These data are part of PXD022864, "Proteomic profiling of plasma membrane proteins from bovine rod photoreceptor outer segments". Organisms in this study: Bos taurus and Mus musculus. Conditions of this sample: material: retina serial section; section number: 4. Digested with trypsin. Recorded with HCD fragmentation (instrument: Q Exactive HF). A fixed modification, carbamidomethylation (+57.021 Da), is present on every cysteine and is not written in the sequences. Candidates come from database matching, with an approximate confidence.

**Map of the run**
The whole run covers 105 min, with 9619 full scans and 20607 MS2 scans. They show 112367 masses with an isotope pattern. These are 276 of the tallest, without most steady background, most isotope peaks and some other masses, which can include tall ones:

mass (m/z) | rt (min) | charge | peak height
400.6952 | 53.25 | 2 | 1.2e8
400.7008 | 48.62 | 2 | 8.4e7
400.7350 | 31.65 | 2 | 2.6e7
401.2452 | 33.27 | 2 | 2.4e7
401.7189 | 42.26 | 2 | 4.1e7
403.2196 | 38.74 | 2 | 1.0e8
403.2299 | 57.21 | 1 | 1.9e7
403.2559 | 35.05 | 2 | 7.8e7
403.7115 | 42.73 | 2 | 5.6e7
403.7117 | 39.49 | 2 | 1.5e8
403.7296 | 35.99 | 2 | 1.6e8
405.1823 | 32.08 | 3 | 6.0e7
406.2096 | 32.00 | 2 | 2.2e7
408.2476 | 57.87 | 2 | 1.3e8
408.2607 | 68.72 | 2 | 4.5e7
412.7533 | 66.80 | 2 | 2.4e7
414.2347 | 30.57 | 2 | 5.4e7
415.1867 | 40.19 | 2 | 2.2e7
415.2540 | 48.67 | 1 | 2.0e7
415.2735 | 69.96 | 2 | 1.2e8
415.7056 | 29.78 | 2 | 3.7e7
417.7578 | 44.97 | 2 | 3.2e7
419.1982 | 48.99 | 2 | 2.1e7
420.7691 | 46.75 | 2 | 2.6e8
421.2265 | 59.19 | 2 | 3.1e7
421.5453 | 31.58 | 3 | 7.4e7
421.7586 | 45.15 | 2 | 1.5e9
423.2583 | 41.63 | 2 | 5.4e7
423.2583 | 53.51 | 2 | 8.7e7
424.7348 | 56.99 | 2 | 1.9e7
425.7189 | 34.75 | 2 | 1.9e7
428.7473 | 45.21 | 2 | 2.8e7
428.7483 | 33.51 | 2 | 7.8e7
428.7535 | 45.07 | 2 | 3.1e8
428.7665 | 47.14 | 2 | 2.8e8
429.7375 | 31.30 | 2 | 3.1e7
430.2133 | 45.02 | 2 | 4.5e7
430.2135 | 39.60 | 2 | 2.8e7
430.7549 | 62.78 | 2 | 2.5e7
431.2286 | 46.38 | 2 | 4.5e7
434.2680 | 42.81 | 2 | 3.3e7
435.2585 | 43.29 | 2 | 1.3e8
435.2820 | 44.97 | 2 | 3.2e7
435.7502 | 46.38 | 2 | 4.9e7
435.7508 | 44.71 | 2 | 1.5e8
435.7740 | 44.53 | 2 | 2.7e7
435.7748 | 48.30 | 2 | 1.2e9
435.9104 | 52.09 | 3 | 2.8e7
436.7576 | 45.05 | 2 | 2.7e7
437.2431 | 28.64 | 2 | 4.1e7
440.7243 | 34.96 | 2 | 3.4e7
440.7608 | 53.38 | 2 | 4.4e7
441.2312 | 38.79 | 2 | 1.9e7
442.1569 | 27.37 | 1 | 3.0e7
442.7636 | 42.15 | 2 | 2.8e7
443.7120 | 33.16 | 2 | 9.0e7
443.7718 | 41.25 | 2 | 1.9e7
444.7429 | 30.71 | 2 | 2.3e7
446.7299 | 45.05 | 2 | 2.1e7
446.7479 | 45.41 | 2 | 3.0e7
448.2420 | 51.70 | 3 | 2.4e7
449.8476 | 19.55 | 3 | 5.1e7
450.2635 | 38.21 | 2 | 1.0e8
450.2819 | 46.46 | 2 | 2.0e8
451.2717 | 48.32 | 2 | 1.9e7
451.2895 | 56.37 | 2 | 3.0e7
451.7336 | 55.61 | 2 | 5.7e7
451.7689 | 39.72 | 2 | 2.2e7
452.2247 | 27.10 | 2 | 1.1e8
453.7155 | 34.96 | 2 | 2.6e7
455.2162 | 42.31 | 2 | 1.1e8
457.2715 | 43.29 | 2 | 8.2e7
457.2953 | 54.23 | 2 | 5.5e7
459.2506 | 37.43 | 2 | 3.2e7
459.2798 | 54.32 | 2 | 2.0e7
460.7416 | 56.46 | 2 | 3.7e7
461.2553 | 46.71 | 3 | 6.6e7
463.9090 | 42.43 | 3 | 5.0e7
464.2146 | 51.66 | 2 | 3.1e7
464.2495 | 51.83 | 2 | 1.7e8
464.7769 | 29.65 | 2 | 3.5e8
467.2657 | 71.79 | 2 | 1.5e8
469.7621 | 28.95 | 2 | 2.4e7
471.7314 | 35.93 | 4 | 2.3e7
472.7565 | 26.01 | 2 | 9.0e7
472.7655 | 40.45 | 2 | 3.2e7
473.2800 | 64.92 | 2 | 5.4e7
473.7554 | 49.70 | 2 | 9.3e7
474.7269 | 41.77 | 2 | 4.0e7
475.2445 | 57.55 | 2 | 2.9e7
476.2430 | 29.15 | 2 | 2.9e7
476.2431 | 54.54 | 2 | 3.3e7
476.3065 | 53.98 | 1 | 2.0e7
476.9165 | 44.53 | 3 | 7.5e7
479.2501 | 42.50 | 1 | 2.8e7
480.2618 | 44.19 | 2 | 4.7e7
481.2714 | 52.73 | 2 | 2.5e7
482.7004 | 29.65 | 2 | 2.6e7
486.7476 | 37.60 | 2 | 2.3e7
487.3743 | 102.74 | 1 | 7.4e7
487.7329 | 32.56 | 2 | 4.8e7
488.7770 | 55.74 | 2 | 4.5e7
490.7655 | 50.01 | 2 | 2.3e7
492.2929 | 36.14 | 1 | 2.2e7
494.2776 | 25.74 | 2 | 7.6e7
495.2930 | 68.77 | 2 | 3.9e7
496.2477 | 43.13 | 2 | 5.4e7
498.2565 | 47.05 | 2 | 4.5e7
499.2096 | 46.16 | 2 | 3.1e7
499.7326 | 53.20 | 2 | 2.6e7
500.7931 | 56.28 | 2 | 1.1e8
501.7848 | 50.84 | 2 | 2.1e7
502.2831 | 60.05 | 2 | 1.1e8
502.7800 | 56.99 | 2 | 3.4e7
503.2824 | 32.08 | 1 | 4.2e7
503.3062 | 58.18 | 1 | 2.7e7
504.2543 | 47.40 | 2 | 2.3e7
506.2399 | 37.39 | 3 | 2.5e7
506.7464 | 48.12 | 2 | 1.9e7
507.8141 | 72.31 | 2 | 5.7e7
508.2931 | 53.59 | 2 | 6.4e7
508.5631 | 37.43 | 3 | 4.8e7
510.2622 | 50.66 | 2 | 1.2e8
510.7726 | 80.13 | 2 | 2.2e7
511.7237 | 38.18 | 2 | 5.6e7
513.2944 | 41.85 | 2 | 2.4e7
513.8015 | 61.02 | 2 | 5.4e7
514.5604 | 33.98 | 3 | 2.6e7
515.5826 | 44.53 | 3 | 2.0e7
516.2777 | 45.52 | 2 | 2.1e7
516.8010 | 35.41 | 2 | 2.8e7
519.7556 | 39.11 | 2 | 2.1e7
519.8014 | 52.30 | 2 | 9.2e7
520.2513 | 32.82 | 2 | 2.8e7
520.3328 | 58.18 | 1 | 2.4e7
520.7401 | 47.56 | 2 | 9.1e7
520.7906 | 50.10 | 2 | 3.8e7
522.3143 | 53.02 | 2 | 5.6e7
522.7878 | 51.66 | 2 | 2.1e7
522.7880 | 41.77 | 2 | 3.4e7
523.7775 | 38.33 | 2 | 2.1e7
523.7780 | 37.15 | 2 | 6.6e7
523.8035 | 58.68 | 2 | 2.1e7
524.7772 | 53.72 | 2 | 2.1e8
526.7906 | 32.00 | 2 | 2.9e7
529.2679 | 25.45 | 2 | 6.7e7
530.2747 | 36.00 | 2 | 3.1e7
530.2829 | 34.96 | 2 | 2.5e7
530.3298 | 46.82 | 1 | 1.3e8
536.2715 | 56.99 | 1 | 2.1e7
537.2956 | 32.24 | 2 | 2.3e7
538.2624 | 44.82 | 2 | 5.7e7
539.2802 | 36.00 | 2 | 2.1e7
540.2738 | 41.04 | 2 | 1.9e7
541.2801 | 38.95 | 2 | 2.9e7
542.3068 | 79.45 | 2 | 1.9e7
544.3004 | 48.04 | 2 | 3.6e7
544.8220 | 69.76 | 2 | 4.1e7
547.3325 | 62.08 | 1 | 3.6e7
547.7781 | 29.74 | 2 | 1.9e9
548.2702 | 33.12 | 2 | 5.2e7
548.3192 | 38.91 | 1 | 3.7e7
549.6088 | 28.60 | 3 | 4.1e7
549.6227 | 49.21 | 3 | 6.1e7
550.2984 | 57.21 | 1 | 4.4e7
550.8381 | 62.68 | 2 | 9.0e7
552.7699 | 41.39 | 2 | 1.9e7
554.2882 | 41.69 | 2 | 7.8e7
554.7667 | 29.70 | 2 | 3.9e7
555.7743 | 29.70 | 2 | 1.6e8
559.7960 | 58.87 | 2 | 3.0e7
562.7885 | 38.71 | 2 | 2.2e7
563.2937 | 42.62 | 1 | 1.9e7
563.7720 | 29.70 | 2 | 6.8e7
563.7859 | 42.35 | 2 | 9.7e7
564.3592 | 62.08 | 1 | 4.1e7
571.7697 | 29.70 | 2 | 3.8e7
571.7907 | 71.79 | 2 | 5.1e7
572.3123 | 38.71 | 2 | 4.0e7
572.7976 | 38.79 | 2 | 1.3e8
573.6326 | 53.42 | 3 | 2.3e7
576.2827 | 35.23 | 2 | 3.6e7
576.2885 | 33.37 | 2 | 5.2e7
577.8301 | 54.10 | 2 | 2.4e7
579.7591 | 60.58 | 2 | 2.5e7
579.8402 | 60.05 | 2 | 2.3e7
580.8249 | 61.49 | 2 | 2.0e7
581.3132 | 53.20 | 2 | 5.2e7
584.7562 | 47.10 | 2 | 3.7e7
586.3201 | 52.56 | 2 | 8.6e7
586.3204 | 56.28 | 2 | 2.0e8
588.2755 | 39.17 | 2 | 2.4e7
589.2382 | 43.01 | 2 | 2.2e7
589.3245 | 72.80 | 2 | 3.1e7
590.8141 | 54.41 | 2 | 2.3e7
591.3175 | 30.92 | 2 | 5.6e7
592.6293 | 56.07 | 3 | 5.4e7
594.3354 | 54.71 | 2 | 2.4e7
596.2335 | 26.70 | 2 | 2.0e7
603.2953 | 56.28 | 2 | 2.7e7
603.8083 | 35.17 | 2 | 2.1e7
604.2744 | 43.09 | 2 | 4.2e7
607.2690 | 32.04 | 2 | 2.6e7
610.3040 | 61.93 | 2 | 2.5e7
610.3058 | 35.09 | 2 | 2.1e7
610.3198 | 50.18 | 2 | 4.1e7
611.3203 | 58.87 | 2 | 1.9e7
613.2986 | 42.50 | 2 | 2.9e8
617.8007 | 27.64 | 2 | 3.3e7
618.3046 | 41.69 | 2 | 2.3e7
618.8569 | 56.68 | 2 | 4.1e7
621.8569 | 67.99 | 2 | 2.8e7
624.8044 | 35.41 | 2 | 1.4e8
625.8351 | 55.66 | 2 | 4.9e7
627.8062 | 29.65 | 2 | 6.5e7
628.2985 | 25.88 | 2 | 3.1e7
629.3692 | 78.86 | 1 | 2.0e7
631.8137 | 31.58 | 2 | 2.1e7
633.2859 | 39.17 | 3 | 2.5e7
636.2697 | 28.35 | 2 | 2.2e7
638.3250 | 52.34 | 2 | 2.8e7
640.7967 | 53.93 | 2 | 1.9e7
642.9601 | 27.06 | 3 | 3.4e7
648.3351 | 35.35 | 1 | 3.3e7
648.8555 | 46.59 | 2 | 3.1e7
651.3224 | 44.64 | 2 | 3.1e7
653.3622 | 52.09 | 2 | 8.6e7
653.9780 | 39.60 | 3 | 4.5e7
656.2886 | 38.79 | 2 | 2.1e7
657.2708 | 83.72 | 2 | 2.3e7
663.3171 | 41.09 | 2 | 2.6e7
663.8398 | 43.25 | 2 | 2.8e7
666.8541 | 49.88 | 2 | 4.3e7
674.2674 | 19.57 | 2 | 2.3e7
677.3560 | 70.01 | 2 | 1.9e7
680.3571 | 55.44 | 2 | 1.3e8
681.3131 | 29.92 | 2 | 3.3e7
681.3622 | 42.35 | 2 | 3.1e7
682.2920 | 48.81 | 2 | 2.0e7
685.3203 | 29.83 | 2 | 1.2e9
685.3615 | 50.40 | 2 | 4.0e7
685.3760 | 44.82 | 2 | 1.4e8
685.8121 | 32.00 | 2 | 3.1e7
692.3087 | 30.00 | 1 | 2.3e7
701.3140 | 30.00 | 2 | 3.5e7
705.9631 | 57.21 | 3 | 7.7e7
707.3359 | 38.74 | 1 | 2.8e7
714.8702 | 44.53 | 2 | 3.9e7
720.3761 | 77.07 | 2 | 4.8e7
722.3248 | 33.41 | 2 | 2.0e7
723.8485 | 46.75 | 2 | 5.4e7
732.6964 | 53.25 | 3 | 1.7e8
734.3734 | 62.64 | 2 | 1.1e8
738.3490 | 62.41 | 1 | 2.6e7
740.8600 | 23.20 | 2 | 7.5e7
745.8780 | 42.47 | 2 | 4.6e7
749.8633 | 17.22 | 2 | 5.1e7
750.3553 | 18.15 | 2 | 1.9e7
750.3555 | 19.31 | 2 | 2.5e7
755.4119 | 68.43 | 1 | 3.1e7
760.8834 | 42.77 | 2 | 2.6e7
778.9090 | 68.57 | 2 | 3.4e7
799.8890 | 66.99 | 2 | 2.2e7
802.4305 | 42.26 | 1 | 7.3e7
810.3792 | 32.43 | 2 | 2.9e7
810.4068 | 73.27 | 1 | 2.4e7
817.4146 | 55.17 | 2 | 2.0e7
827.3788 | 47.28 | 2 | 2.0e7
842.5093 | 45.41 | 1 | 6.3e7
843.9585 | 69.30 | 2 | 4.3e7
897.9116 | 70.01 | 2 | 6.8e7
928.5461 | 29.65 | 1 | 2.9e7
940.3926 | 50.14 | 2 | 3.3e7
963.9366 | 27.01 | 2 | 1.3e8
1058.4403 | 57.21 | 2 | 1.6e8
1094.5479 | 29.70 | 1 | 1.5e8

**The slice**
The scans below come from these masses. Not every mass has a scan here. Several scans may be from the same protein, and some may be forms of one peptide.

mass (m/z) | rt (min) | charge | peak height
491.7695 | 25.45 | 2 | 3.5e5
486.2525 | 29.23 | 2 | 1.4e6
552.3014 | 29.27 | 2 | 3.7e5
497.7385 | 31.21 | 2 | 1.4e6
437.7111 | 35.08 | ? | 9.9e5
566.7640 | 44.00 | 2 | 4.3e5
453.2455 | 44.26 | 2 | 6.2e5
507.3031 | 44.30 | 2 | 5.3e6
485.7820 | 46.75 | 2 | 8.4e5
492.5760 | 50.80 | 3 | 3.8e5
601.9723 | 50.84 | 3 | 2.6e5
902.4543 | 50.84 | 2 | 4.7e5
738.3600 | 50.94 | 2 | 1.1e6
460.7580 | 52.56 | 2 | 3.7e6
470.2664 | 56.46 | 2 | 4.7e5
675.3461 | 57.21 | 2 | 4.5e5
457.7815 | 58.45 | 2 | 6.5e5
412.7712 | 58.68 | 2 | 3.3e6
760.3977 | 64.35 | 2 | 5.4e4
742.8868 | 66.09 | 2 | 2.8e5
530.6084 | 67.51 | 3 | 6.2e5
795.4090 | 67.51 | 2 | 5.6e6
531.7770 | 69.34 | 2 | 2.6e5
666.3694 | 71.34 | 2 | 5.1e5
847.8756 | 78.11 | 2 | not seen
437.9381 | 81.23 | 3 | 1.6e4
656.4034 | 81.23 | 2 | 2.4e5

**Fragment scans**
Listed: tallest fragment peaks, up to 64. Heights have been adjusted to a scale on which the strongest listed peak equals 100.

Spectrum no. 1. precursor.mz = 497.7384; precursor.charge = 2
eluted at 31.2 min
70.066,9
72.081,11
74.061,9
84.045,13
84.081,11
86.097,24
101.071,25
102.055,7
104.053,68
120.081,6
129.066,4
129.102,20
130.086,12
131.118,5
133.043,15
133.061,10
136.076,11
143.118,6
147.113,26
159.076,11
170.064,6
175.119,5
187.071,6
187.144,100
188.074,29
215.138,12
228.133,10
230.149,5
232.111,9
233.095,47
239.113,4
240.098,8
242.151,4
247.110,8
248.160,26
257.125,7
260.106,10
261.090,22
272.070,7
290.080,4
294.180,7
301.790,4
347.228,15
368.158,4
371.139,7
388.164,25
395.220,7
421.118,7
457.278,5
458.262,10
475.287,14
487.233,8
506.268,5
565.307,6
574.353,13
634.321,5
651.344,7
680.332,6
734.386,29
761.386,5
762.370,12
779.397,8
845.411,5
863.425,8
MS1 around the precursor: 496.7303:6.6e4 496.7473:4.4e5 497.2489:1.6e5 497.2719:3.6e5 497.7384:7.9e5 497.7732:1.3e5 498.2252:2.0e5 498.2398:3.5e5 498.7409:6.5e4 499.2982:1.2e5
Annotation: [(72.081, "V immonium"), (74.061, "T immonium"), (84.045, "E-H2O immonium"), (84.081, "K-NH3 immonium"), (101.071, "Q immonium"), (102.055, "E immonium"), (104.053, "M immonium"), (129.102, "y1-H2O+"), (130.086, "y1-NH3+"), (133.043, "C(cam) immonium"), (147.113, "y1+"), (230.149, "y2-H2O+"), (233.095, "a2+"), (248.160, "y2+"), (261.090, "b2+"), (347.228, "y3+"), (388.164, "int(CVQ)"), (421.118, "b3+"), (457.278, "y4-H2O+"), (458.262, "y4-NH3+"), (475.287, "y4+"), (487.233, "int(CVQV)"), (574.353, "y5+"), (734.386, "y6+"), (845.411, "y7-H2O+"), (863.425, "y7+")]
Candidate peptides: {"MECVQVTK": "high, 99%"}
From: ATP-dependent 6-phosphofructokinase, liver type (Pfkl, P12382) (or a close relative)

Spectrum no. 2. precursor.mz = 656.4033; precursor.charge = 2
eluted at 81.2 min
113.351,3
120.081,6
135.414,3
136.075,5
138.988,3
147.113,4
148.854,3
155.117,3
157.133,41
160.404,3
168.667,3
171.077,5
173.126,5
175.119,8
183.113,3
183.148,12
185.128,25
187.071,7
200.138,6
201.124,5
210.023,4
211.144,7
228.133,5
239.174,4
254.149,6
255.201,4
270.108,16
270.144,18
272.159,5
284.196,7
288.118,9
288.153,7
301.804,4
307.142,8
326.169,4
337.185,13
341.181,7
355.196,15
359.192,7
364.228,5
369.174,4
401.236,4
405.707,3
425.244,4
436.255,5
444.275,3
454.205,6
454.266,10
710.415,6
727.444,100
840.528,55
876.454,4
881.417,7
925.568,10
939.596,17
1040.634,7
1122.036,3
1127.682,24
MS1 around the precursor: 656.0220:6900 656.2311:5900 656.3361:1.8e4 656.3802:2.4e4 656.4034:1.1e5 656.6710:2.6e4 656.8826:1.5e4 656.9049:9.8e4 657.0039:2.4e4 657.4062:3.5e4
Annotation: [(157.133, "a2+"), (173.126, "int(IS-CO)"), (175.119, "y1+"), (183.113, "int(IS-H2O)"), (183.148, "int(LP-CO)"), (185.128, "b2+"), (201.124, "int(IS)"), (211.144, "int(LP)"), (254.149, "b3-H2O+"), (270.144, "int(STV-H2O)"), (272.159, "b3+"), (288.153, "int(STV)"), (355.196, "b4-H2O+"), (364.228, "y6++"), (401.236, "int(ISTV)"), (454.266, "b5-H2O+"), (710.415, "y6-NH3+"), (727.444, "y6+"), (840.528, "y7+"), (939.596, "y8+"), (1040.634, "y9+"), (1127.682, "y10+")]
Candidate peptides: {"AISTVLPLTQLR": "high, 99%"}
From: Cytoplasmic dynein 1 heavy chain 1 (Dync1h1, Q9JHU4)

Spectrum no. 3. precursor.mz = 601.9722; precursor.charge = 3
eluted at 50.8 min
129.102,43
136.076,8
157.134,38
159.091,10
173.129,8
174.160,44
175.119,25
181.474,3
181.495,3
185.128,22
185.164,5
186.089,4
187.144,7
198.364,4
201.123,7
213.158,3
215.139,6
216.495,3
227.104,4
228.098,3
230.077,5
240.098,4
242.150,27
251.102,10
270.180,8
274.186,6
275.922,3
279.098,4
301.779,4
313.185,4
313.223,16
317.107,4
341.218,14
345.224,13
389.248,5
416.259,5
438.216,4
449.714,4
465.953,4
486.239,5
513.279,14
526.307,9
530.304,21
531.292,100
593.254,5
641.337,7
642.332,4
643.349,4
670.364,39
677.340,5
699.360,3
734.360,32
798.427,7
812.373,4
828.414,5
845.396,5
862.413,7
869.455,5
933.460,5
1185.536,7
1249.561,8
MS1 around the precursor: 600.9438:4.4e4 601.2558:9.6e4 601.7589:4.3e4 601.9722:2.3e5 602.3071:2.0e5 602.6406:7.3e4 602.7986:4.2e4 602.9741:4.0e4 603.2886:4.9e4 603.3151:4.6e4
Annotation: [(157.134, "a2+"), (175.119, "y1+"), (185.128, "b2+"), (230.077, "int(GGD)"), (242.150, "b3+"), (270.180, "int(IGV)"), (274.186, "y2+"), (313.223, "a4+"), (317.107, "int(SGGD)"), (341.218, "b4+"), (345.224, "y3+"), (416.259, "y4+"), (513.279, "y5-NH3+"), (530.304, "y5+"), (670.364, "y7-CH4SO+"), (677.340, "y6+"), (734.360, "y7+"), (845.396, "y8-NH3+"), (862.413, "y8+"), (869.455, "y9-CH4SO+"), (933.460, "y9+"), (1249.561, "y13+")]
Candidate peptides: {"AIGVLTSGGDAQGM[Oxidation]NAAVR": "high, 99%"}
From: ATP-dependent 6-phosphofructokinase, liver type (Pfkl, P12382) (or a close relative)

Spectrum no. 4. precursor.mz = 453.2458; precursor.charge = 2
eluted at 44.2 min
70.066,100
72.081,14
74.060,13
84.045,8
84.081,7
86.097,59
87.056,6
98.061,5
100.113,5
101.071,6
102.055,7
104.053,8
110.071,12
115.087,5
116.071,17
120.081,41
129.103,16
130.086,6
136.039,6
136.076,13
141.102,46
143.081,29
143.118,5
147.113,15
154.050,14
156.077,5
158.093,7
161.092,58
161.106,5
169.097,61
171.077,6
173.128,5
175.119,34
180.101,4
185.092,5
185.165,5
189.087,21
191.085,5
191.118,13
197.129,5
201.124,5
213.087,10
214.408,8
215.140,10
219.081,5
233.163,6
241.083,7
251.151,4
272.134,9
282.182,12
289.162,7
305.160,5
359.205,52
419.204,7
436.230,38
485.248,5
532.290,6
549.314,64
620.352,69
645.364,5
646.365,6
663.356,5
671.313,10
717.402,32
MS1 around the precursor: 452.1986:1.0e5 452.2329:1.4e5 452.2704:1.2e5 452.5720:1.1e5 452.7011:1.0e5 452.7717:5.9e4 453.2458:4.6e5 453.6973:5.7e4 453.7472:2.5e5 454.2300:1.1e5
Annotation: [(70.066, "P immonium"), (74.060, "a1+"), (86.097, "L/I immonium"), (87.056, "N immonium"), (120.081, "F immonium"), (141.102, "int(PA-CO)"), (158.093, "y1-NH3+"), (161.092, "a2+"), (169.097, "int(PA)"), (171.077, "b2-H2O+"), (175.119, "y1+"), (185.092, "int(SP)"), (189.087, "b2+"), (272.134, "y2-NH3+"), (282.182, "int(PAL)"), (289.162, "y2+"), (359.205, "y6++"), (419.204, "y3-NH3+"), (436.230, "y3+"), (532.290, "y4-NH3+"), (549.314, "y4+"), (620.352, "y5+"), (717.402, "y6+")]
Candidate peptides: {"TSPALFNR": "high, 99%"}
From: Cytoplasmic dynein 1 heavy chain 1 (Dync1h1, Q9JHU4)

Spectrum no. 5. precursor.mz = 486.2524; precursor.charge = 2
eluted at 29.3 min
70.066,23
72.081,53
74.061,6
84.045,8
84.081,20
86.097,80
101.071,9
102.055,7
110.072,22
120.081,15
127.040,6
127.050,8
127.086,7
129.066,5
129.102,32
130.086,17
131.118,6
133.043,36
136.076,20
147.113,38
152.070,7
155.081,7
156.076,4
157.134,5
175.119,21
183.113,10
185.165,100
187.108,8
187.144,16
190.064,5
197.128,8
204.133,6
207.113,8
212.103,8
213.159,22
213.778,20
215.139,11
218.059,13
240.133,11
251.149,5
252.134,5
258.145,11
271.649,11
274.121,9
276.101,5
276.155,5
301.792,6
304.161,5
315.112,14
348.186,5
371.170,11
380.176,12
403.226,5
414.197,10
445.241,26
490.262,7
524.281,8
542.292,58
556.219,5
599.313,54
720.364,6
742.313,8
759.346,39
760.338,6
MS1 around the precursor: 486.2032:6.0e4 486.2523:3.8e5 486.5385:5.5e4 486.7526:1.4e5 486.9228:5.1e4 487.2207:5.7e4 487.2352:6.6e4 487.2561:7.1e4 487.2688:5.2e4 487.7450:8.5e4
Annotation: [(70.066, "P immonium"), (72.081, "V immonium"), (84.081, "K-NH3 immonium"), (86.097, "L/I immonium"), (127.086, "int(GP-CO)"), (129.102, "y1-H2O+"), (130.086, "y1-NH3+"), (133.043, "C(cam) immonium"), (147.113, "y1+"), (155.081, "int(GP)"), (185.165, "a2+"), (187.108, "y2-NH3+"), (190.064, "int(CG-CO)"), (204.133, "y2+"), (213.159, "b2+"), (218.059, "int(CG)"), (252.134, "int(GPP)"), (271.649, "y6++"), (274.121, "int(LC)"), (315.112, "int(CGP)"), (348.186, "y4+"), (371.170, "y8-H2O++"), (380.176, "y8++"), (445.241, "y5+"), (524.281, "y6-H2O+"), (542.292, "y6+"), (599.313, "y7+"), (742.313, "y8-NH3+"), (759.346, "y8+")]
Candidate peptides: {"VLCGPPGSGK": "high, 99%"}
From: Cytoplasmic dynein 1 heavy chain 1 (Dync1h1, Q9JHU4)

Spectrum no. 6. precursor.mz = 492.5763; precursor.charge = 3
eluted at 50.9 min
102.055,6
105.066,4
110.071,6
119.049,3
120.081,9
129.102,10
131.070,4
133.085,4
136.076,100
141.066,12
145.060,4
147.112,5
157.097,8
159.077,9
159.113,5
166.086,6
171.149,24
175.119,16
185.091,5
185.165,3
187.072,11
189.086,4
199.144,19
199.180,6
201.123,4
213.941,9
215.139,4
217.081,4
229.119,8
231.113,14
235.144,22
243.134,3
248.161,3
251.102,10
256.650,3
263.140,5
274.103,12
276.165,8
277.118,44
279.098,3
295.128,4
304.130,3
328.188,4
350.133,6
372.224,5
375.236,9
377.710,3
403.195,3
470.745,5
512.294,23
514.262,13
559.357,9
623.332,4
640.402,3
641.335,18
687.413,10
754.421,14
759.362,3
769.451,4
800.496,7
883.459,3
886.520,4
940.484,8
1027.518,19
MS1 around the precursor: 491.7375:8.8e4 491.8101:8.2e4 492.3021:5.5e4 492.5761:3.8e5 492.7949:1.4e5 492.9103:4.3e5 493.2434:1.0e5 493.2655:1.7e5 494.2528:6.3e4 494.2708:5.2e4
Annotation: [(102.055, "E immonium"), (110.071, "H immonium"), (136.076, "Y immonium"), (145.060, "int(SG)"), (159.077, "a2+"), (175.119, "y1+"), (187.072, "b2+"), (201.123, "int(VT)"), (215.139, "int(EL-CO)"), (235.144, "int(YV-CO)"), (243.134, "int(EL)"), (251.102, "int(DY-CO)"), (256.650, "y4++"), (263.140, "int(YV)"), (274.103, "int(SGE)"), (276.165, "y2+"), (279.098, "int(DY)"), (350.133, "b3+"), (375.236, "y3+"), (377.710, "y6++"), (470.745, "y8++"), (512.294, "y4+"), (514.262, "y9++"), (623.332, "y5-H2O+"), (641.335, "y5+"), (754.421, "y6+"), (883.459, "y7+"), (940.484, "y8+"), (1027.518, "y9+")]
Candidate peptides: {"ADYVSGELEHVTR": "high, 99%"}
From: ATP-dependent 6-phosphofructokinase, liver type (Pfkl, P12382)

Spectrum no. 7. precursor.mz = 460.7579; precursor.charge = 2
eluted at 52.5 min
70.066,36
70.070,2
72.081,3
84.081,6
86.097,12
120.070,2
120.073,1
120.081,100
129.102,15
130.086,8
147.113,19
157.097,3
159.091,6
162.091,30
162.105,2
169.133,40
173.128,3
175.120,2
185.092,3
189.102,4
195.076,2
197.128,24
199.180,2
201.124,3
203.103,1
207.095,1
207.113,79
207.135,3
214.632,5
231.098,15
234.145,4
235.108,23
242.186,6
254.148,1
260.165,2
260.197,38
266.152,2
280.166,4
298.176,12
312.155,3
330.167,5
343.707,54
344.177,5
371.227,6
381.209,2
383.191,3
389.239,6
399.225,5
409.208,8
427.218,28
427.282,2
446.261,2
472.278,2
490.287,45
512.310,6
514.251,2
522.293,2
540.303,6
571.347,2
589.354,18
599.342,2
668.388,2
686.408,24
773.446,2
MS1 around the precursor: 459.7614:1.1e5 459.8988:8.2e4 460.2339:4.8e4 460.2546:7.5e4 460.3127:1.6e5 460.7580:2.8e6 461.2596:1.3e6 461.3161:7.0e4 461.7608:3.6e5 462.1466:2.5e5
Annotation: [(70.066, "P immonium"), (72.081, "V immonium"), (84.081, "K-NH3 immonium"), (86.097, "L/I immonium"), (120.081, "F immonium"), (129.102, "y1-H2O+"), (130.086, "y1-NH3+"), (147.113, "y1+"), (157.097, "int(SP-CO)"), (169.133, "int(PV-CO)"), (173.128, "int(VT-CO)"), (185.092, "int(SP)"), (197.128, "int(PV)"), (201.124, "int(VT)"), (203.103, "int(TE-CO)"), (207.113, "a2+"), (231.098, "int(TE)"), (235.108, "b2+"), (242.186, "y2-H2O+"), (260.197, "y2+"), (280.166, "int(PVT-H2O)"), (298.176, "int(PVT)"), (312.155, "int(VTE-H2O)"), (330.167, "int(VTE)"), (343.707, "y6++"), (371.227, "y3-H2O+"), (389.239, "y3+"), (427.218, "int(PVTE)"), (472.278, "y4-H2O+"), (490.287, "y4+"), (540.303, "int(PVTEL)"), (571.347, "y5-H2O+"), (589.354, "y5+"), (686.408, "y6+"), (773.446, "y7+")]
Candidate peptides: {"FSPVTELK": "high, 99%"}
From: ATP-dependent 6-phosphofructokinase, liver type (Pfkl, P12382)

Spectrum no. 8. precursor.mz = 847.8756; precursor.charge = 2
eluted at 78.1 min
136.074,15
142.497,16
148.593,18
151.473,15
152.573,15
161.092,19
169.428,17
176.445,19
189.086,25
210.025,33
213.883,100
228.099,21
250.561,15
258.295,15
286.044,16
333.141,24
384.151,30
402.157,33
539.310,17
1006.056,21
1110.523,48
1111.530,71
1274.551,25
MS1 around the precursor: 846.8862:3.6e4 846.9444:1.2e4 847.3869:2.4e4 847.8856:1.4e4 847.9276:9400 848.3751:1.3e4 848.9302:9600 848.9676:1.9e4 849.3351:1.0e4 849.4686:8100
Annotation: none made
Candidate peptides: none found

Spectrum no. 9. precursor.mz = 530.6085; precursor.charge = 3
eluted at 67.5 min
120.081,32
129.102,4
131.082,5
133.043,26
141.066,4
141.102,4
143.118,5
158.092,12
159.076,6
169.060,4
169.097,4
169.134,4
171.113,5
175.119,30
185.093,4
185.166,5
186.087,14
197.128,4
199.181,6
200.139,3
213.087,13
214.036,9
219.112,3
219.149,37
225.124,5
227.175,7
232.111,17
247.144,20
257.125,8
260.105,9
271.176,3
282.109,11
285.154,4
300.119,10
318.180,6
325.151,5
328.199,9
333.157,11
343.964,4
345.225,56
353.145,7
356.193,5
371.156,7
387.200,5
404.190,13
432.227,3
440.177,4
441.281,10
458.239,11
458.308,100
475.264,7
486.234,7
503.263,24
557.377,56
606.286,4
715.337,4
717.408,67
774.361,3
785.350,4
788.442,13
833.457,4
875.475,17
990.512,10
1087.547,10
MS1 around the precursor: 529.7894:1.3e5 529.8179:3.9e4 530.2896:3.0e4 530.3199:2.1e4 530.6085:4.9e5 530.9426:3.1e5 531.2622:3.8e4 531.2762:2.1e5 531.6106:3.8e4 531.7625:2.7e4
Annotation: [(120.081, "F immonium"), (131.082, "int(SA-CO)"), (133.043, "C(cam) immonium"), (141.066, "int(SA-H2O)"), (141.102, "int(AP-CO)"), (143.118, "int(IG-CO)"), (158.092, "y1-NH3+"), (159.076, "int(SA)"), (169.097, "int(AP)"), (171.113, "int(IG)"), (175.119, "y1+"), (185.093, "int(PD-CO)"), (186.087, "int(AN)"), (213.087, "int(PD)"), (219.112, "int(FA)"), (219.149, "a2+"), (232.111, "int(CV-CO)"), (247.144, "b2+"), (257.125, "int(ANA)"), (260.105, "int(CV)"), (271.176, "y2-NH3+"), (282.109, "int(PDS-H2O)"), (300.119, "int(PDS)"), (318.180, "b3+"), (328.199, "y3-NH3+"), (333.157, "int(FAN)"), (345.225, "y3+"), (371.156, "int(APDS)"), (404.190, "int(FANA)"), (432.227, "b4+"), (441.281, "y4-NH3+"), (458.308, "y4+"), (475.264, "a5+"), (486.234, "b5-NH3+"), (503.263, "b5+"), (557.377, "y5+"), (715.337, "b7+"), (717.408, "y6+"), (785.350, "b8-NH3+"), (788.442, "y7+"), (875.475, "y8+"), (990.512, "y9+"), (1087.547, "y10+")]
Candidate peptides: {"VFANAPDSACVIGLR": "high, 99%"}
From: ATP-dependent 6-phosphofructokinase, liver type (Pfkl, P12382)

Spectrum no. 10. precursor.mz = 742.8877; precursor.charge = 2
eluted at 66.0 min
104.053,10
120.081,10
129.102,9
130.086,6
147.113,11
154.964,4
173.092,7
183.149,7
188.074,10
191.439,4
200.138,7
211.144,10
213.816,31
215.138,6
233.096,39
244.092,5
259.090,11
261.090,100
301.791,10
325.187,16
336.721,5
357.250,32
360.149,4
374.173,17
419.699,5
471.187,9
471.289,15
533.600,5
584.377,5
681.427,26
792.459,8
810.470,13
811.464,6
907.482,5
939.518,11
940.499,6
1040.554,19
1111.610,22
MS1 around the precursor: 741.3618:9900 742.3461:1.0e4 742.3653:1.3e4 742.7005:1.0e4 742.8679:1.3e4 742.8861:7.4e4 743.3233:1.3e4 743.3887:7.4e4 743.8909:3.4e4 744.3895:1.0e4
Annotation: [(104.053, "M immonium"), (129.102, "y1-H2O+"), (130.086, "y1-NH3+"), (147.113, "y1+"), (173.092, "int(AT)"), (183.149, "int(PL-CO)"), (211.144, "int(PL)"), (233.096, "a2+"), (259.090, "int(EE)"), (261.090, "b2+"), (325.187, "int(PLN)"), (357.250, "y3+"), (374.173, "b3+"), (471.289, "y4+"), (584.377, "y5+"), (681.427, "y6+"), (792.459, "y7-H2O+"), (810.470, "y7+"), (939.518, "y8+"), (1040.554, "y9+"), (1111.610, "y10+")]
Candidate peptides: {"MEIATEEPLNPIK": "high, 99%"}
From: Inorganic pyrophosphatase 2, mitochondrial (Ppa2, Q91VM9)

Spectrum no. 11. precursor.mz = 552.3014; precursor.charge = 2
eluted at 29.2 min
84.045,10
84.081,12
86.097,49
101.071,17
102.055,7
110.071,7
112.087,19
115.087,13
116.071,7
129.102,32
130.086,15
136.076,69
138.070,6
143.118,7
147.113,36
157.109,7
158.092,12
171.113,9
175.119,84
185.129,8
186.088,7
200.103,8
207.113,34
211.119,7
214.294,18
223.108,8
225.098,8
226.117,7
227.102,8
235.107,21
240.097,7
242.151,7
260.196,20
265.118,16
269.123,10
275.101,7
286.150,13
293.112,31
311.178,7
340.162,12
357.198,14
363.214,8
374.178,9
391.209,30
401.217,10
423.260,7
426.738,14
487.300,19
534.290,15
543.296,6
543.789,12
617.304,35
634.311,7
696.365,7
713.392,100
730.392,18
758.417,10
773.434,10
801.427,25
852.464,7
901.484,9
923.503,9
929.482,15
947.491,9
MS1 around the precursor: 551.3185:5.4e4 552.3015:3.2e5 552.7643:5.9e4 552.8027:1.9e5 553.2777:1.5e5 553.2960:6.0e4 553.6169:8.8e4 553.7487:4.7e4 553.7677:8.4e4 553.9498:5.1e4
Annotation: [(84.045, "E-H2O immonium"), (86.097, "L/I immonium"), (101.071, "Q immonium"), (102.055, "E immonium"), (112.087, "R-NH3 immonium"), (136.076, "Y immonium"), (157.109, "y1-H2O+"), (158.092, "y1-NH3+"), (175.119, "y1+"), (185.129, "int(IA)"), (200.103, "int(AQ)"), (207.113, "a2+"), (227.102, "int(PE)"), (235.107, "b2+"), (286.150, "y2-NH3+"), (357.198, "y6++"), (363.214, "a3+"), (374.178, "b3-NH3+"), (391.209, "b3+"), (401.217, "b7++"), (426.738, "y7-NH3++"), (487.300, "y4+"), (543.296, "precursor-H2O++"), (543.789, "precursor-NH3++"), (617.304, "b5+"), (696.365, "y6-NH3+"), (713.392, "y6+"), (730.392, "b6+"), (773.434, "a7+"), (801.427, "b7+"), (852.464, "y7-NH3+"), (901.484, "a8+"), (923.503, "y8-NH3+"), (929.482, "b8+")]
Candidate peptides: {"YARPEIAQR": "high, 99%"}
From: Retinol-binding protein 3 (Rbp3, P49194)

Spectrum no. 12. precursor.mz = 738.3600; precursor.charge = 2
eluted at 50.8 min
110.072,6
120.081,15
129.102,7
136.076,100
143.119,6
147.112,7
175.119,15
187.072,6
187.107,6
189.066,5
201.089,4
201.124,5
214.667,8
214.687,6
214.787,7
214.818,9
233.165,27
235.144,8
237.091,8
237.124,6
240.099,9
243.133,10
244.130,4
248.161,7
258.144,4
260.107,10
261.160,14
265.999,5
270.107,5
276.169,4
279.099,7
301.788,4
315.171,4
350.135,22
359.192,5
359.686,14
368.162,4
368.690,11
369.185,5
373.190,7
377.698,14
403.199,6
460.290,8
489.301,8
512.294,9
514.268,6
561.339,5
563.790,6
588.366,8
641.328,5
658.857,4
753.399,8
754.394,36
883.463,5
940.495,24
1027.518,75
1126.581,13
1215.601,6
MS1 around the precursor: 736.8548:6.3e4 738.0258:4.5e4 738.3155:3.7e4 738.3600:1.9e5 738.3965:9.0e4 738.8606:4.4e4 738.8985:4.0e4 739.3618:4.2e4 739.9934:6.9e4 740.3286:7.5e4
The same neutral mass as scan 6, at another charge and at about the same time. Shared peaks include scan 6's y1+, y2+, y4+, y5+, y7+, y8+, y9+ and y9++.
Annotation: [(110.072, "H immonium"), (136.076, "Y immonium"), (175.119, "y1+"), (187.072, "b2+"), (187.107, "int(VS)"), (201.124, "int(VT)"), (243.133, "int(EL)"), (244.130, "int(VSG)"), (276.169, "y2+"), (279.099, "int(DY)"), (350.135, "b3+"), (512.294, "y4+"), (514.268, "y9++"), (563.790, "y10++"), (641.328, "y5+"), (883.463, "y7+"), (940.495, "y8+"), (1027.518, "y9+"), (1126.581, "y10+")]
Candidate peptides: {"ADYVSGELEHVTR": "high, 99%"}
From: ATP-dependent 6-phosphofructokinase, liver type (Pfkl, P12382)

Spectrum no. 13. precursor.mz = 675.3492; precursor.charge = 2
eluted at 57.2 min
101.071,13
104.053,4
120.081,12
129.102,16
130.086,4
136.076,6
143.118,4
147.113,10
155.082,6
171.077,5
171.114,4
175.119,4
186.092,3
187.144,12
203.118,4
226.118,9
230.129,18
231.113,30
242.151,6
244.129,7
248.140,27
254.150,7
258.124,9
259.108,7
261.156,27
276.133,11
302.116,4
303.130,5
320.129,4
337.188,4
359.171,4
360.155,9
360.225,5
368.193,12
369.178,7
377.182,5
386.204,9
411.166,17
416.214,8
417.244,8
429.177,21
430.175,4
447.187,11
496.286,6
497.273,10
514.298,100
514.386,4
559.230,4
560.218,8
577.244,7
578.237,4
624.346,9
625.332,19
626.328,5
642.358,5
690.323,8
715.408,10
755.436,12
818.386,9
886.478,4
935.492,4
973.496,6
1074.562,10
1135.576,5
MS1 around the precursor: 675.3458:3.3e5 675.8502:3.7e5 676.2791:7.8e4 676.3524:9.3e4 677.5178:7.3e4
Annotation: [(101.071, "a1+"), (104.053, "M immonium"), (120.081, "F immonium"), (129.102, "y1-H2O+"), (130.086, "y1-NH3+"), (147.113, "y1+"), (155.082, "int(PG)"), (226.118, "int(QP)"), (242.151, "int(LQ)"), (244.129, "y2-NH3+"), (248.140, "a2+"), (254.150, "int(PGV)"), (258.124, "b2-H2O+"), (259.108, "b2-NH3+"), (261.156, "y2+"), (276.133, "b2+"), (302.116, "int(TSM-H2O)"), (320.129, "int(TSM)"), (359.171, "b3-H2O+"), (360.155, "b3-NH3+"), (360.225, "y3+"), (368.193, "int(PGVN)"), (377.182, "b3+"), (417.244, "y4+"), (447.187, "b4-NH3+"), (497.273, "y5-NH3+"), (514.298, "y5+"), (577.244, "b5-H2O+"), (625.332, "y6-NH3+"), (642.358, "y6+"), (690.323, "b6-H2O+"), (755.436, "y7+"), (818.386, "b7-H2O+"), (886.478, "y8+"), (1074.562, "y10+")]
Candidate peptides: {"QFTSMLQPGVNK": "high, 99%"}
From: Potassium/sodium hyperpolarization-activated cyclic nucleotide-gated channel 1 (Hcn1, O88704)

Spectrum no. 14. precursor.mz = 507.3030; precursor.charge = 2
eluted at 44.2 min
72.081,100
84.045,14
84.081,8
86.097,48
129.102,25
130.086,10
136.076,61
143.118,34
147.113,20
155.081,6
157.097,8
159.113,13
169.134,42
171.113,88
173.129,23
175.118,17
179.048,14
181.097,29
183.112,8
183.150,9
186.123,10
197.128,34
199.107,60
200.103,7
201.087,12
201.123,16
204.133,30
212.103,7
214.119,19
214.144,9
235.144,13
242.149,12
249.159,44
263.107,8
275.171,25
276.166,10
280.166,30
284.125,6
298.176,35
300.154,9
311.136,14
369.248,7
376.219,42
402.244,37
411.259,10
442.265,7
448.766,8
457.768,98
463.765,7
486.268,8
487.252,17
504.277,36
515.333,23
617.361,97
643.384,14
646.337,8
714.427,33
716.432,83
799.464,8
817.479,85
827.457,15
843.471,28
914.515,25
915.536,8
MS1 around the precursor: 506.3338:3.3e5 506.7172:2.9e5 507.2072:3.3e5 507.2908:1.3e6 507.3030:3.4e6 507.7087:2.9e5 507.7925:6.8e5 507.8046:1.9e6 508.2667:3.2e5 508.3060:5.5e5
Annotation: [(72.081, "V immonium"), (84.045, "Q-NH3 immonium"), (84.081, "K-NH3 immonium"), (86.097, "L/I immonium"), (129.102, "y1-H2O+"), (130.086, "y1-NH3+"), (147.113, "y1+"), (169.134, "a2+"), (173.129, "int(TV-CO)"), (181.097, "int(PT-H2O)"), (183.112, "int(TV-H2O)"), (186.123, "y2-H2O+"), (197.128, "b2+"), (199.107, "int(PT)"), (201.123, "int(TV)"), (204.133, "y2+"), (242.149, "int(LQ)"), (275.171, "y3+"), (280.166, "b3-H2O+"), (298.176, "b3+"), (376.219, "y4+"), (411.259, "int(PTVL)"), (442.265, "int(TVLQ)"), (448.766, "y9-H2O++"), (457.768, "y9++"), (486.268, "y5-H2O+"), (487.252, "y5-NH3+"), (504.277, "y5+"), (617.361, "y6+"), (716.432, "y7+"), (799.464, "y8-H2O+"), (817.479, "y8+")]
Candidate peptides: {"VPTVLQTAGK": "high, 99%"}
From: Retinol-binding protein 3 (Rbp3, P49194)
Further peaks fit a co-eluting peptide: VAEAQLGGLR [z=2] - b2+ 171.113, y1+ 175.118, b3+ 300.154, y4+ 402.244, y5+ 515.333, y6+ 643.384, y7+ 714.427, y8+ 843.471

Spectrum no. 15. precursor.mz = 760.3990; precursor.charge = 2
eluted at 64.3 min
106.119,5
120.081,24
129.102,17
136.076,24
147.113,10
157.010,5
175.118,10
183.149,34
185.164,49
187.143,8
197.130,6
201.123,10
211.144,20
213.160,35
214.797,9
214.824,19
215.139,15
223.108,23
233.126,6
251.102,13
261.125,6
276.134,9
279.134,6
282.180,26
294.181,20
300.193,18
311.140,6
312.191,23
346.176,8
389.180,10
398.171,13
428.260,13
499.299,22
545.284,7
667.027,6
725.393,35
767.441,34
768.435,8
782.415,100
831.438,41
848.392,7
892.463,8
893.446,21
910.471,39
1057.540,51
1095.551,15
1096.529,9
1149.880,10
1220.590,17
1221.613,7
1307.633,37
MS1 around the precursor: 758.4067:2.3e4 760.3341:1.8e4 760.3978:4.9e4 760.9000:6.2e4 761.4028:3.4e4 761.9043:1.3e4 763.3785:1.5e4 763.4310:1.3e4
Annotation: [(120.081, "F immonium"), (136.076, "Y immonium"), (175.118, "y1+"), (185.164, "a2+"), (197.130, "int(PV)"), (201.123, "int(LS)"), (213.160, "b2+"), (223.108, "int(SY-CO)"), (251.102, "int(SY)"), (276.134, "int(FQ)"), (282.180, "b3-H2O+"), (300.193, "b3+"), (311.140, "int(YF)"), (398.171, "int(SYF)"), (428.260, "y4+"), (499.299, "y5+"), (725.393, "y7+"), (782.415, "y8+"), (892.463, "b8+"), (893.446, "y9-NH3+"), (910.471, "y9+"), (1057.540, "y10+"), (1220.590, "y11+"), (1307.633, "y12+")]
Candidate peptides: {"VLSYFQGPEAGPVR": "high, 99%"}
From: Retinol-binding protein 3 (Rbp3, P49194)

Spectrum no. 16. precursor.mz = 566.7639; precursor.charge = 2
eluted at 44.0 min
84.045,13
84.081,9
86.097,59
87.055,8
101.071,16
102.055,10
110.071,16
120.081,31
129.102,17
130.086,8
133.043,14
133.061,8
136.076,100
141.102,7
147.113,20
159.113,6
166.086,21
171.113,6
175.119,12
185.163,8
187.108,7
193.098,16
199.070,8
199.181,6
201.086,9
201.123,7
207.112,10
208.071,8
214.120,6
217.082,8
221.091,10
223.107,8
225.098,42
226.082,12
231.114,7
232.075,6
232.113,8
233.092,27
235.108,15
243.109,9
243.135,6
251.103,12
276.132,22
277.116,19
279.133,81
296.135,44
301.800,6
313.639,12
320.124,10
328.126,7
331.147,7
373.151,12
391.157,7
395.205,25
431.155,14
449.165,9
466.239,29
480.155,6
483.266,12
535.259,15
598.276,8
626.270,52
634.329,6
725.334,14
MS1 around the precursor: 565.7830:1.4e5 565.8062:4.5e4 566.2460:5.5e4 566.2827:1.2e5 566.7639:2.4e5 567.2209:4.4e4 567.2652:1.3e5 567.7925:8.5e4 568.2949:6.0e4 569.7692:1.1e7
Annotation: [(84.045, "Q-NH3 immonium"), (87.055, "N immonium"), (101.071, "Q immonium"), (110.071, "H immonium"), (120.081, "F immonium"), (133.043, "C(cam) immonium"), (166.086, "y1+"), (225.098, "b2+"), (276.132, "y2-H2O+"), (277.116, "y2-NH3+"), (296.135, "b3+"), (313.639, "b6++"), (391.157, "y3-NH3+"), (395.205, "b4+"), (466.239, "b5+"), (598.276, "a6+"), (626.270, "b6+"), (725.334, "b7+")]
Candidate peptides: {"SHAVACVNQF": "high, 99%"}
From: Transportin-1 (Tnpo1, Q8BFY9)

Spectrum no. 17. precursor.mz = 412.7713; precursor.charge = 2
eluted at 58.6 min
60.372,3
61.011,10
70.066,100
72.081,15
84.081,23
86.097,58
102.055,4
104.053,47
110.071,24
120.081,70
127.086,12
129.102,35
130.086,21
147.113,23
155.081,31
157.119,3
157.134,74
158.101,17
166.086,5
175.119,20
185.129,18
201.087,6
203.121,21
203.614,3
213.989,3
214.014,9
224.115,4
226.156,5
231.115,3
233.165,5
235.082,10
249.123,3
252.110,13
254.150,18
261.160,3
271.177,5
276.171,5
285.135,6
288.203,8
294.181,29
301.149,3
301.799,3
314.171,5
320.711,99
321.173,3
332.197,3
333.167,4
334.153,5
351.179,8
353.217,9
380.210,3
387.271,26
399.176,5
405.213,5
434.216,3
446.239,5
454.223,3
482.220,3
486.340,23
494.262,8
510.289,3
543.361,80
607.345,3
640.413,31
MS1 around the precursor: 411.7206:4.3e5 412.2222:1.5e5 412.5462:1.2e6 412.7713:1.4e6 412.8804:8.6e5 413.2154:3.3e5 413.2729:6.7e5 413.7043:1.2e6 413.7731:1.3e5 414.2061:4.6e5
Annotation: [(70.066, "P immonium"), (72.081, "V immonium"), (86.097, "L/I immonium"), (127.086, "int(PG-CO)"), (155.081, "int(PG)"), (157.134, "a2+"), (175.119, "y1+"), (185.129, "b2+"), (254.150, "int(PGV)"), (271.177, "y2-NH3+"), (288.203, "y2+"), (320.711, "y6++"), (353.217, "int(PGVV)"), (387.271, "y3+"), (486.340, "y4+"), (543.361, "y5+"), (640.413, "y6+")]
Candidate peptides: {"ALPGVVLR": "high, 99%"}
From: Retinol-binding protein 3 (Rbp3, P49194)

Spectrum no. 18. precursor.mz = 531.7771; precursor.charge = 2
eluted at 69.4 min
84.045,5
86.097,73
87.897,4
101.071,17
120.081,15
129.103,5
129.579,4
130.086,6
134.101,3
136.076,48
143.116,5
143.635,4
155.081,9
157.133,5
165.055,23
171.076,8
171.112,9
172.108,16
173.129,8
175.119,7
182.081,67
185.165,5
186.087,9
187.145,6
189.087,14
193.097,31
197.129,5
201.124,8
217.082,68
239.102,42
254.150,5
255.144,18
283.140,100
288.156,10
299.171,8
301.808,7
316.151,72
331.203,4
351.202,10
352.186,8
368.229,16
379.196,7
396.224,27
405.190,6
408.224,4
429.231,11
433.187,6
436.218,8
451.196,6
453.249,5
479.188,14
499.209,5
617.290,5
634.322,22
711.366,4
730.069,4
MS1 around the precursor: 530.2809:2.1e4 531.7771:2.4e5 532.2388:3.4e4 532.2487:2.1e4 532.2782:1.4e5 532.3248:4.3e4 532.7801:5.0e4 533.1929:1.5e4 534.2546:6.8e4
Annotation: [(84.045, "Q-NH3 immonium"), (86.097, "L/I immonium"), (101.071, "Q immonium"), (136.076, "Y immonium"), (143.116, "int(LG-CO)"), (155.081, "int(PG)"), (171.112, "int(LG)"), (182.081, "y1+"), (186.087, "int(GQ)"), (189.087, "a2+"), (217.082, "b2+"), (239.102, "y2+"), (283.140, "int(PGQ)"), (288.156, "a3+"), (299.171, "int(GQL)"), (316.151, "b3+"), (352.186, "y3+"), (396.224, "int(LPGQ)"), (429.231, "b4+"), (453.249, "int(PGQLG)"), (617.290, "y6-NH3+"), (634.322, "y6+"), (711.366, "b7+")]
Candidate peptides: {"TDVLPGQLGY": "high, 99%"}
From: Retinol-binding protein 3 (Rbp3, P49194)

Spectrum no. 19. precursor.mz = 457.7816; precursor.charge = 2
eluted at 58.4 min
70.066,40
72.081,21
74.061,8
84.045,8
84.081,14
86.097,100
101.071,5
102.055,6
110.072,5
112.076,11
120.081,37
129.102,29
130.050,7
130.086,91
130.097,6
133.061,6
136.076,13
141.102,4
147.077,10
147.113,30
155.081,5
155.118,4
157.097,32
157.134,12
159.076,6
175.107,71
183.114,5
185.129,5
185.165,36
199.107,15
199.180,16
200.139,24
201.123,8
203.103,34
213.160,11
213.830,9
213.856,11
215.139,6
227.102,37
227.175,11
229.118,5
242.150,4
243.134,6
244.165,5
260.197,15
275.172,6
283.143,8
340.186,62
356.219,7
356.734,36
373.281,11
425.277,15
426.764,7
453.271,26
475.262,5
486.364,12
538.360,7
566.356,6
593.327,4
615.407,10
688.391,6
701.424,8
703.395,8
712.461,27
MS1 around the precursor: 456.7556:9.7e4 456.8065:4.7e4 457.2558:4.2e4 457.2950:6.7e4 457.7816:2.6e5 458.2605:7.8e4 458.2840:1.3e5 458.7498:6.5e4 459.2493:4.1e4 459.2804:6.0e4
Annotation: [(70.066, "P immonium"), (74.061, "a1+"), (84.045, "E-H2O immonium"), (84.081, "K-NH3 immonium"), (86.097, "L/I immonium"), (102.055, "E immonium"), (129.102, "y1-H2O+"), (130.086, "y1-NH3+"), (147.113, "y1+"), (175.107, "a2+"), (199.107, "int(TP)"), (199.180, "int(LL-CO)"), (203.103, "b2+"), (215.139, "int(EL-CO)"), (227.102, "int(PE)"), (227.175, "int(LL)"), (243.134, "int(EL)"), (260.197, "y2+"), (340.186, "int(PEL)"), (356.219, "int(ELL)"), (356.734, "y6++"), (373.281, "y3+"), (453.271, "int(PELL)"), (486.364, "y4+"), (566.356, "int(PELLL)"), (615.407, "y5+"), (712.461, "y6+")]
Candidate peptides: {"TTPELLLK": "high, 99%"}
From: Cytoplasmic dynein 1 heavy chain 1 (Dync1h1, Q9JHU4)

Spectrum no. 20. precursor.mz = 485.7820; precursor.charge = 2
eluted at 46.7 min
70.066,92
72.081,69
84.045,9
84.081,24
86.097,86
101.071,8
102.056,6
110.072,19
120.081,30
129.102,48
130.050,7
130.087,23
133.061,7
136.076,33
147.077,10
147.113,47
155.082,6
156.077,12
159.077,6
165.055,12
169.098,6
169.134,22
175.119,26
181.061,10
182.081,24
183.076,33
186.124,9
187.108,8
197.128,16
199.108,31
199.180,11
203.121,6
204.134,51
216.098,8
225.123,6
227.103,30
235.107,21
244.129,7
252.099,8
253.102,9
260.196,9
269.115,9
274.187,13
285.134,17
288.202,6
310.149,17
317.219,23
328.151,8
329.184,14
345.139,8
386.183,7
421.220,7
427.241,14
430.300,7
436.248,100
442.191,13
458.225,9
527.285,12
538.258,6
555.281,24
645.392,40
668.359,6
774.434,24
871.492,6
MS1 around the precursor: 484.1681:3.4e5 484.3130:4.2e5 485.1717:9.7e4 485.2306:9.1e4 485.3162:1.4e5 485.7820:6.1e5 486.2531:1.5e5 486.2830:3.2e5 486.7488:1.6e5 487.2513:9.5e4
Annotation: [(70.066, "P immonium"), (72.081, "V immonium"), (84.045, "E-H2O immonium"), (84.081, "K-NH3 immonium"), (86.097, "L/I immonium"), (102.056, "E immonium"), (129.102, "y1-H2O+"), (130.087, "y1-NH3+"), (147.113, "y1+"), (169.134, "a2+"), (186.124, "y2-H2O+"), (187.108, "y2-NH3+"), (197.128, "b2+"), (199.108, "int(PE-CO)"), (204.134, "y2+"), (216.098, "int(TN)"), (227.103, "int(PE)"), (317.219, "y3+"), (328.151, "int(PET)"), (329.184, "int(TNI)"), (345.139, "int(ETN)"), (427.241, "y8-H2O++"), (430.300, "y4+"), (436.248, "y8++"), (442.191, "int(PETN)"), (458.225, "int(ETNI)"), (555.281, "int(PETNI)"), (645.392, "y6+"), (668.359, "int(PETNIL)"), (774.434, "y7+"), (871.492, "y8+")]
Candidate peptides: {"VPETNILGK": "high, 99%"}
From: Short/branched chain specific acyl-CoA dehydrogenase, mitochondrial (Acadsb, Q9DBL1)

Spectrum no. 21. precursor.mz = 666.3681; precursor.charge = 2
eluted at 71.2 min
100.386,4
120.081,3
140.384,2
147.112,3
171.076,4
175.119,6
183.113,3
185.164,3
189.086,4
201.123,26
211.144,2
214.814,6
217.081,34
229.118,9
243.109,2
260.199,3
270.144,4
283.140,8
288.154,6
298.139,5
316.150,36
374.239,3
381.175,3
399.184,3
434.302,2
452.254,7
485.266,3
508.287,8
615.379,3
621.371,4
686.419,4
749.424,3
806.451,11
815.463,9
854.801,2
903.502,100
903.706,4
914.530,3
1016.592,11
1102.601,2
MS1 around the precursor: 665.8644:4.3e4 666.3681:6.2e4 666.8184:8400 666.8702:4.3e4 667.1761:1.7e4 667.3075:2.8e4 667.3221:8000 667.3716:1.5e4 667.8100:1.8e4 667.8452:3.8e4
Compared with scan 18, this peptide measures about 269.18 Da heavier. Recurring here: that scan's b2+ and b3+. Moved by the same mass: scan 18's y2+ to 508.287 (y4+ here), y3+ to 621.371 (y5+ here), y6+ to 903.502 (y8+ here).
Annotation: [(175.119, "y1+"), (189.086, "a2+"), (211.144, "int(LP)"), (217.081, "b2+"), (283.140, "int(PGQ)"), (288.154, "a3+"), (298.139, "b3-H2O+"), (316.150, "b3+"), (452.254, "y8++"), (508.287, "y4+"), (621.371, "y5+"), (749.424, "y6+"), (806.451, "y7+"), (903.502, "y8+"), (1016.592, "y9+")]
Candidate peptides: {"TDVLPGQLGYLR": "high, 99%"}
From: Retinol-binding protein 3 (Rbp3, P49194)
Further peaks fit a co-eluting peptide: DLSTVEALQNLK [z=2] - y1+ 147.112, b2+ 229.118, y2+ 260.199, y3+ 374.239, y5+ 615.379, y6+ 686.419, y7+ 815.463, y8+ 914.530, y10+ 1102.601

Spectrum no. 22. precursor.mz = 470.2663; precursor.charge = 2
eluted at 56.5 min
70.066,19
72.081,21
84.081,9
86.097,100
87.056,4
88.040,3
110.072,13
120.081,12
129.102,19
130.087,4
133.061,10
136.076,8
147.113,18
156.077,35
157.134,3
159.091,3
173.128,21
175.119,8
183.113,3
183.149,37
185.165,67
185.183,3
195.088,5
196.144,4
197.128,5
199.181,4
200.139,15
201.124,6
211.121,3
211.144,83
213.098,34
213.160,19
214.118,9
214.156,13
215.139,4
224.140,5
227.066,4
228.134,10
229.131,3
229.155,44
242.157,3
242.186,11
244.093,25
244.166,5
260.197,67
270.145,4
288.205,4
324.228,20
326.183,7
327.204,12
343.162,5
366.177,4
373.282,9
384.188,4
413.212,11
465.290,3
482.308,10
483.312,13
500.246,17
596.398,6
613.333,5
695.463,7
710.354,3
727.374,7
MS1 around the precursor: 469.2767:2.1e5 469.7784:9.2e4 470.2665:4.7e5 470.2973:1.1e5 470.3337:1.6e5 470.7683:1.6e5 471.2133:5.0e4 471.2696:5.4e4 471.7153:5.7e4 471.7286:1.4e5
Annotation: [(72.081, "V immonium"), (86.097, "L/I immonium"), (87.056, "N immonium"), (110.072, "H immonium"), (156.077, "y1+"), (185.165, "a2+"), (195.088, "y2-H2O+"), (213.098, "y2+"), (213.160, "b2+"), (326.183, "y3+"), (327.204, "b3+"), (413.212, "y4+"), (500.246, "y5+"), (613.333, "y6+"), (710.354, "y7-NH3+"), (727.374, "y7+")]
Candidate peptides: {"IVNLSSLGH": "high, 99%"}
From: Retinol dehydrogenase 11 (Rdh11, Q9QYF1)

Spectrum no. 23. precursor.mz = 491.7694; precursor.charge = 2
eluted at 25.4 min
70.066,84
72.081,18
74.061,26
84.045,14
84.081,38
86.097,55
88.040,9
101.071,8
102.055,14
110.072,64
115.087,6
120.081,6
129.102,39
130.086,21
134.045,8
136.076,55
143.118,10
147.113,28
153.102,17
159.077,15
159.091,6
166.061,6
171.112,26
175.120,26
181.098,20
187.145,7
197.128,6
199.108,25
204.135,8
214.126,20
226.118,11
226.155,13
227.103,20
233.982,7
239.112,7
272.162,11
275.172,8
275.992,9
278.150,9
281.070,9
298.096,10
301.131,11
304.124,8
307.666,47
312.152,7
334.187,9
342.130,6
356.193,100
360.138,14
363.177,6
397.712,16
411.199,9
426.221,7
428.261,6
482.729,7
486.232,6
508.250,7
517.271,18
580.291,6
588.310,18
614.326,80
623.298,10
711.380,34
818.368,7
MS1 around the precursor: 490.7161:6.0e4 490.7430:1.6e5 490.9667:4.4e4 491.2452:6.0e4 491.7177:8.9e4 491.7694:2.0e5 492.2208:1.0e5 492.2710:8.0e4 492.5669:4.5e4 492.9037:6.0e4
Annotation: [(70.066, "P immonium"), (74.061, "T immonium"), (84.081, "K-NH3 immonium"), (86.097, "L/I immonium"), (129.102, "y1-H2O+"), (130.086, "y1-NH3+"), (143.118, "a2+"), (147.113, "y1+"), (153.102, "b2-H2O+"), (159.077, "int(GT)"), (171.112, "b2+"), (181.098, "int(TP-H2O)"), (199.108, "int(TP)"), (204.135, "y2+"), (272.162, "b3+"), (275.172, "y3+"), (307.666, "y8++"), (356.193, "y9++"), (397.712, "y10-H2O++"), (411.199, "int(PGGGAA)"), (426.221, "y11-H2O++"), (517.271, "y7+"), (614.326, "y8+"), (711.380, "y9+")]
Candidate peptides: {"LGTPPGGGAAGK": "high, 99%"}
From: Potassium/sodium hyperpolarization-activated cyclic nucleotide-gated channel 1 (Hcn1, O88704)

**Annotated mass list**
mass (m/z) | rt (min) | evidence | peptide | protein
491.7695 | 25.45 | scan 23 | LGTPPGGGAAGK | Hcn1
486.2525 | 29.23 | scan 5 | VLCGPPGSGK | Dync1h1
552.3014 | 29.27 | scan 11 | YARPEIAQR | Rbp3
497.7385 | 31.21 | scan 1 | MECVQVTK | Pfkl (or a close relative)
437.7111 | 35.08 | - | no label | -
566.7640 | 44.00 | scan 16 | SHAVACVNQF | Tnpo1
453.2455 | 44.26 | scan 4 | TSPALFNR | Dync1h1
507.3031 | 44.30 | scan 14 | VPTVLQTAGK | Rbp3
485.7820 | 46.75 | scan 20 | VPETNILGK | Acadsb
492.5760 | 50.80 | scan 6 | ADYVSGELEHVTR | Pfkl
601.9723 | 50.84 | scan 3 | AIGVLTSGGDAQGM[Oxidation]NAAVR | Pfkl (or a close relative)
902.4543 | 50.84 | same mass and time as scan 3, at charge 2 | AIGVLTSGGDAQGM[Oxidation]NAAVR | Pfkl (or a close relative)
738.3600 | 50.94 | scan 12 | ADYVSGELEHVTR | Pfkl
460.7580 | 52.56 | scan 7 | FSPVTELK | Pfkl
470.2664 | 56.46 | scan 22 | IVNLSSLGH | Rdh11
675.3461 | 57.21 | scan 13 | QFTSMLQPGVNK | Hcn1
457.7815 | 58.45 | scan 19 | TTPELLLK | Dync1h1
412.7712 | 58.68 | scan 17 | ALPGVVLR | Rbp3
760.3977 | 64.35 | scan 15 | VLSYFQGPEAGPVR | Rbp3
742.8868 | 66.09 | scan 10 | MEIATEEPLNPIK | Ppa2
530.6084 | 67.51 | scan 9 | VFANAPDSACVIGLR | Pfkl
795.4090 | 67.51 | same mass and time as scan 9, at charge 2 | VFANAPDSACVIGLR | Pfkl
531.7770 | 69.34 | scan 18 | TDVLPGQLGY | Rbp3
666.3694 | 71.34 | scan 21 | TDVLPGQLGYLR | Rbp3
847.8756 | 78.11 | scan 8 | no label | -
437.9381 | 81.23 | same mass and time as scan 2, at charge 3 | AISTVLPLTQLR | Dync1h1
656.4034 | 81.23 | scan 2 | AISTVLPLTQLR | Dync1h1

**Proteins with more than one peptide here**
- Scans 1, 3, 6, 7, 9 and 12: 5 peptides of ATP-dependent 6-phosphofructokinase, liver type (Pfkl, P12382). These scans cover residues 17-35, 349-356, 699-713, 719-726 and 759-771 of its 780 residues. 2 of the peptides could also come from a close relative.
- Scans 2, 4, 5 and 19: 4 peptides of Cytoplasmic dynein 1 heavy chain 1 (Dync1h1, Q9JHU4). These scans cover residues 2590-2599, 2624-2631, 3079-3086 and 4578-4589 of its 4644 residues.
- Scans 11, 14, 15, 17, 18 and 21: 6 peptides of Retinol-binding protein 3 (Rbp3, P49194). These scans cover residues 325-332, 490-503, 649-657, 734-745 and 935-944 of its 1234 residues.
- Scans 13 and 23: 2 peptides of Potassium/sodium hyperpolarization-activated cyclic nucleotide-gated channel 1 (Hcn1, O88704). These scans cover residues 37-48 and 86-97 of its 910 residues.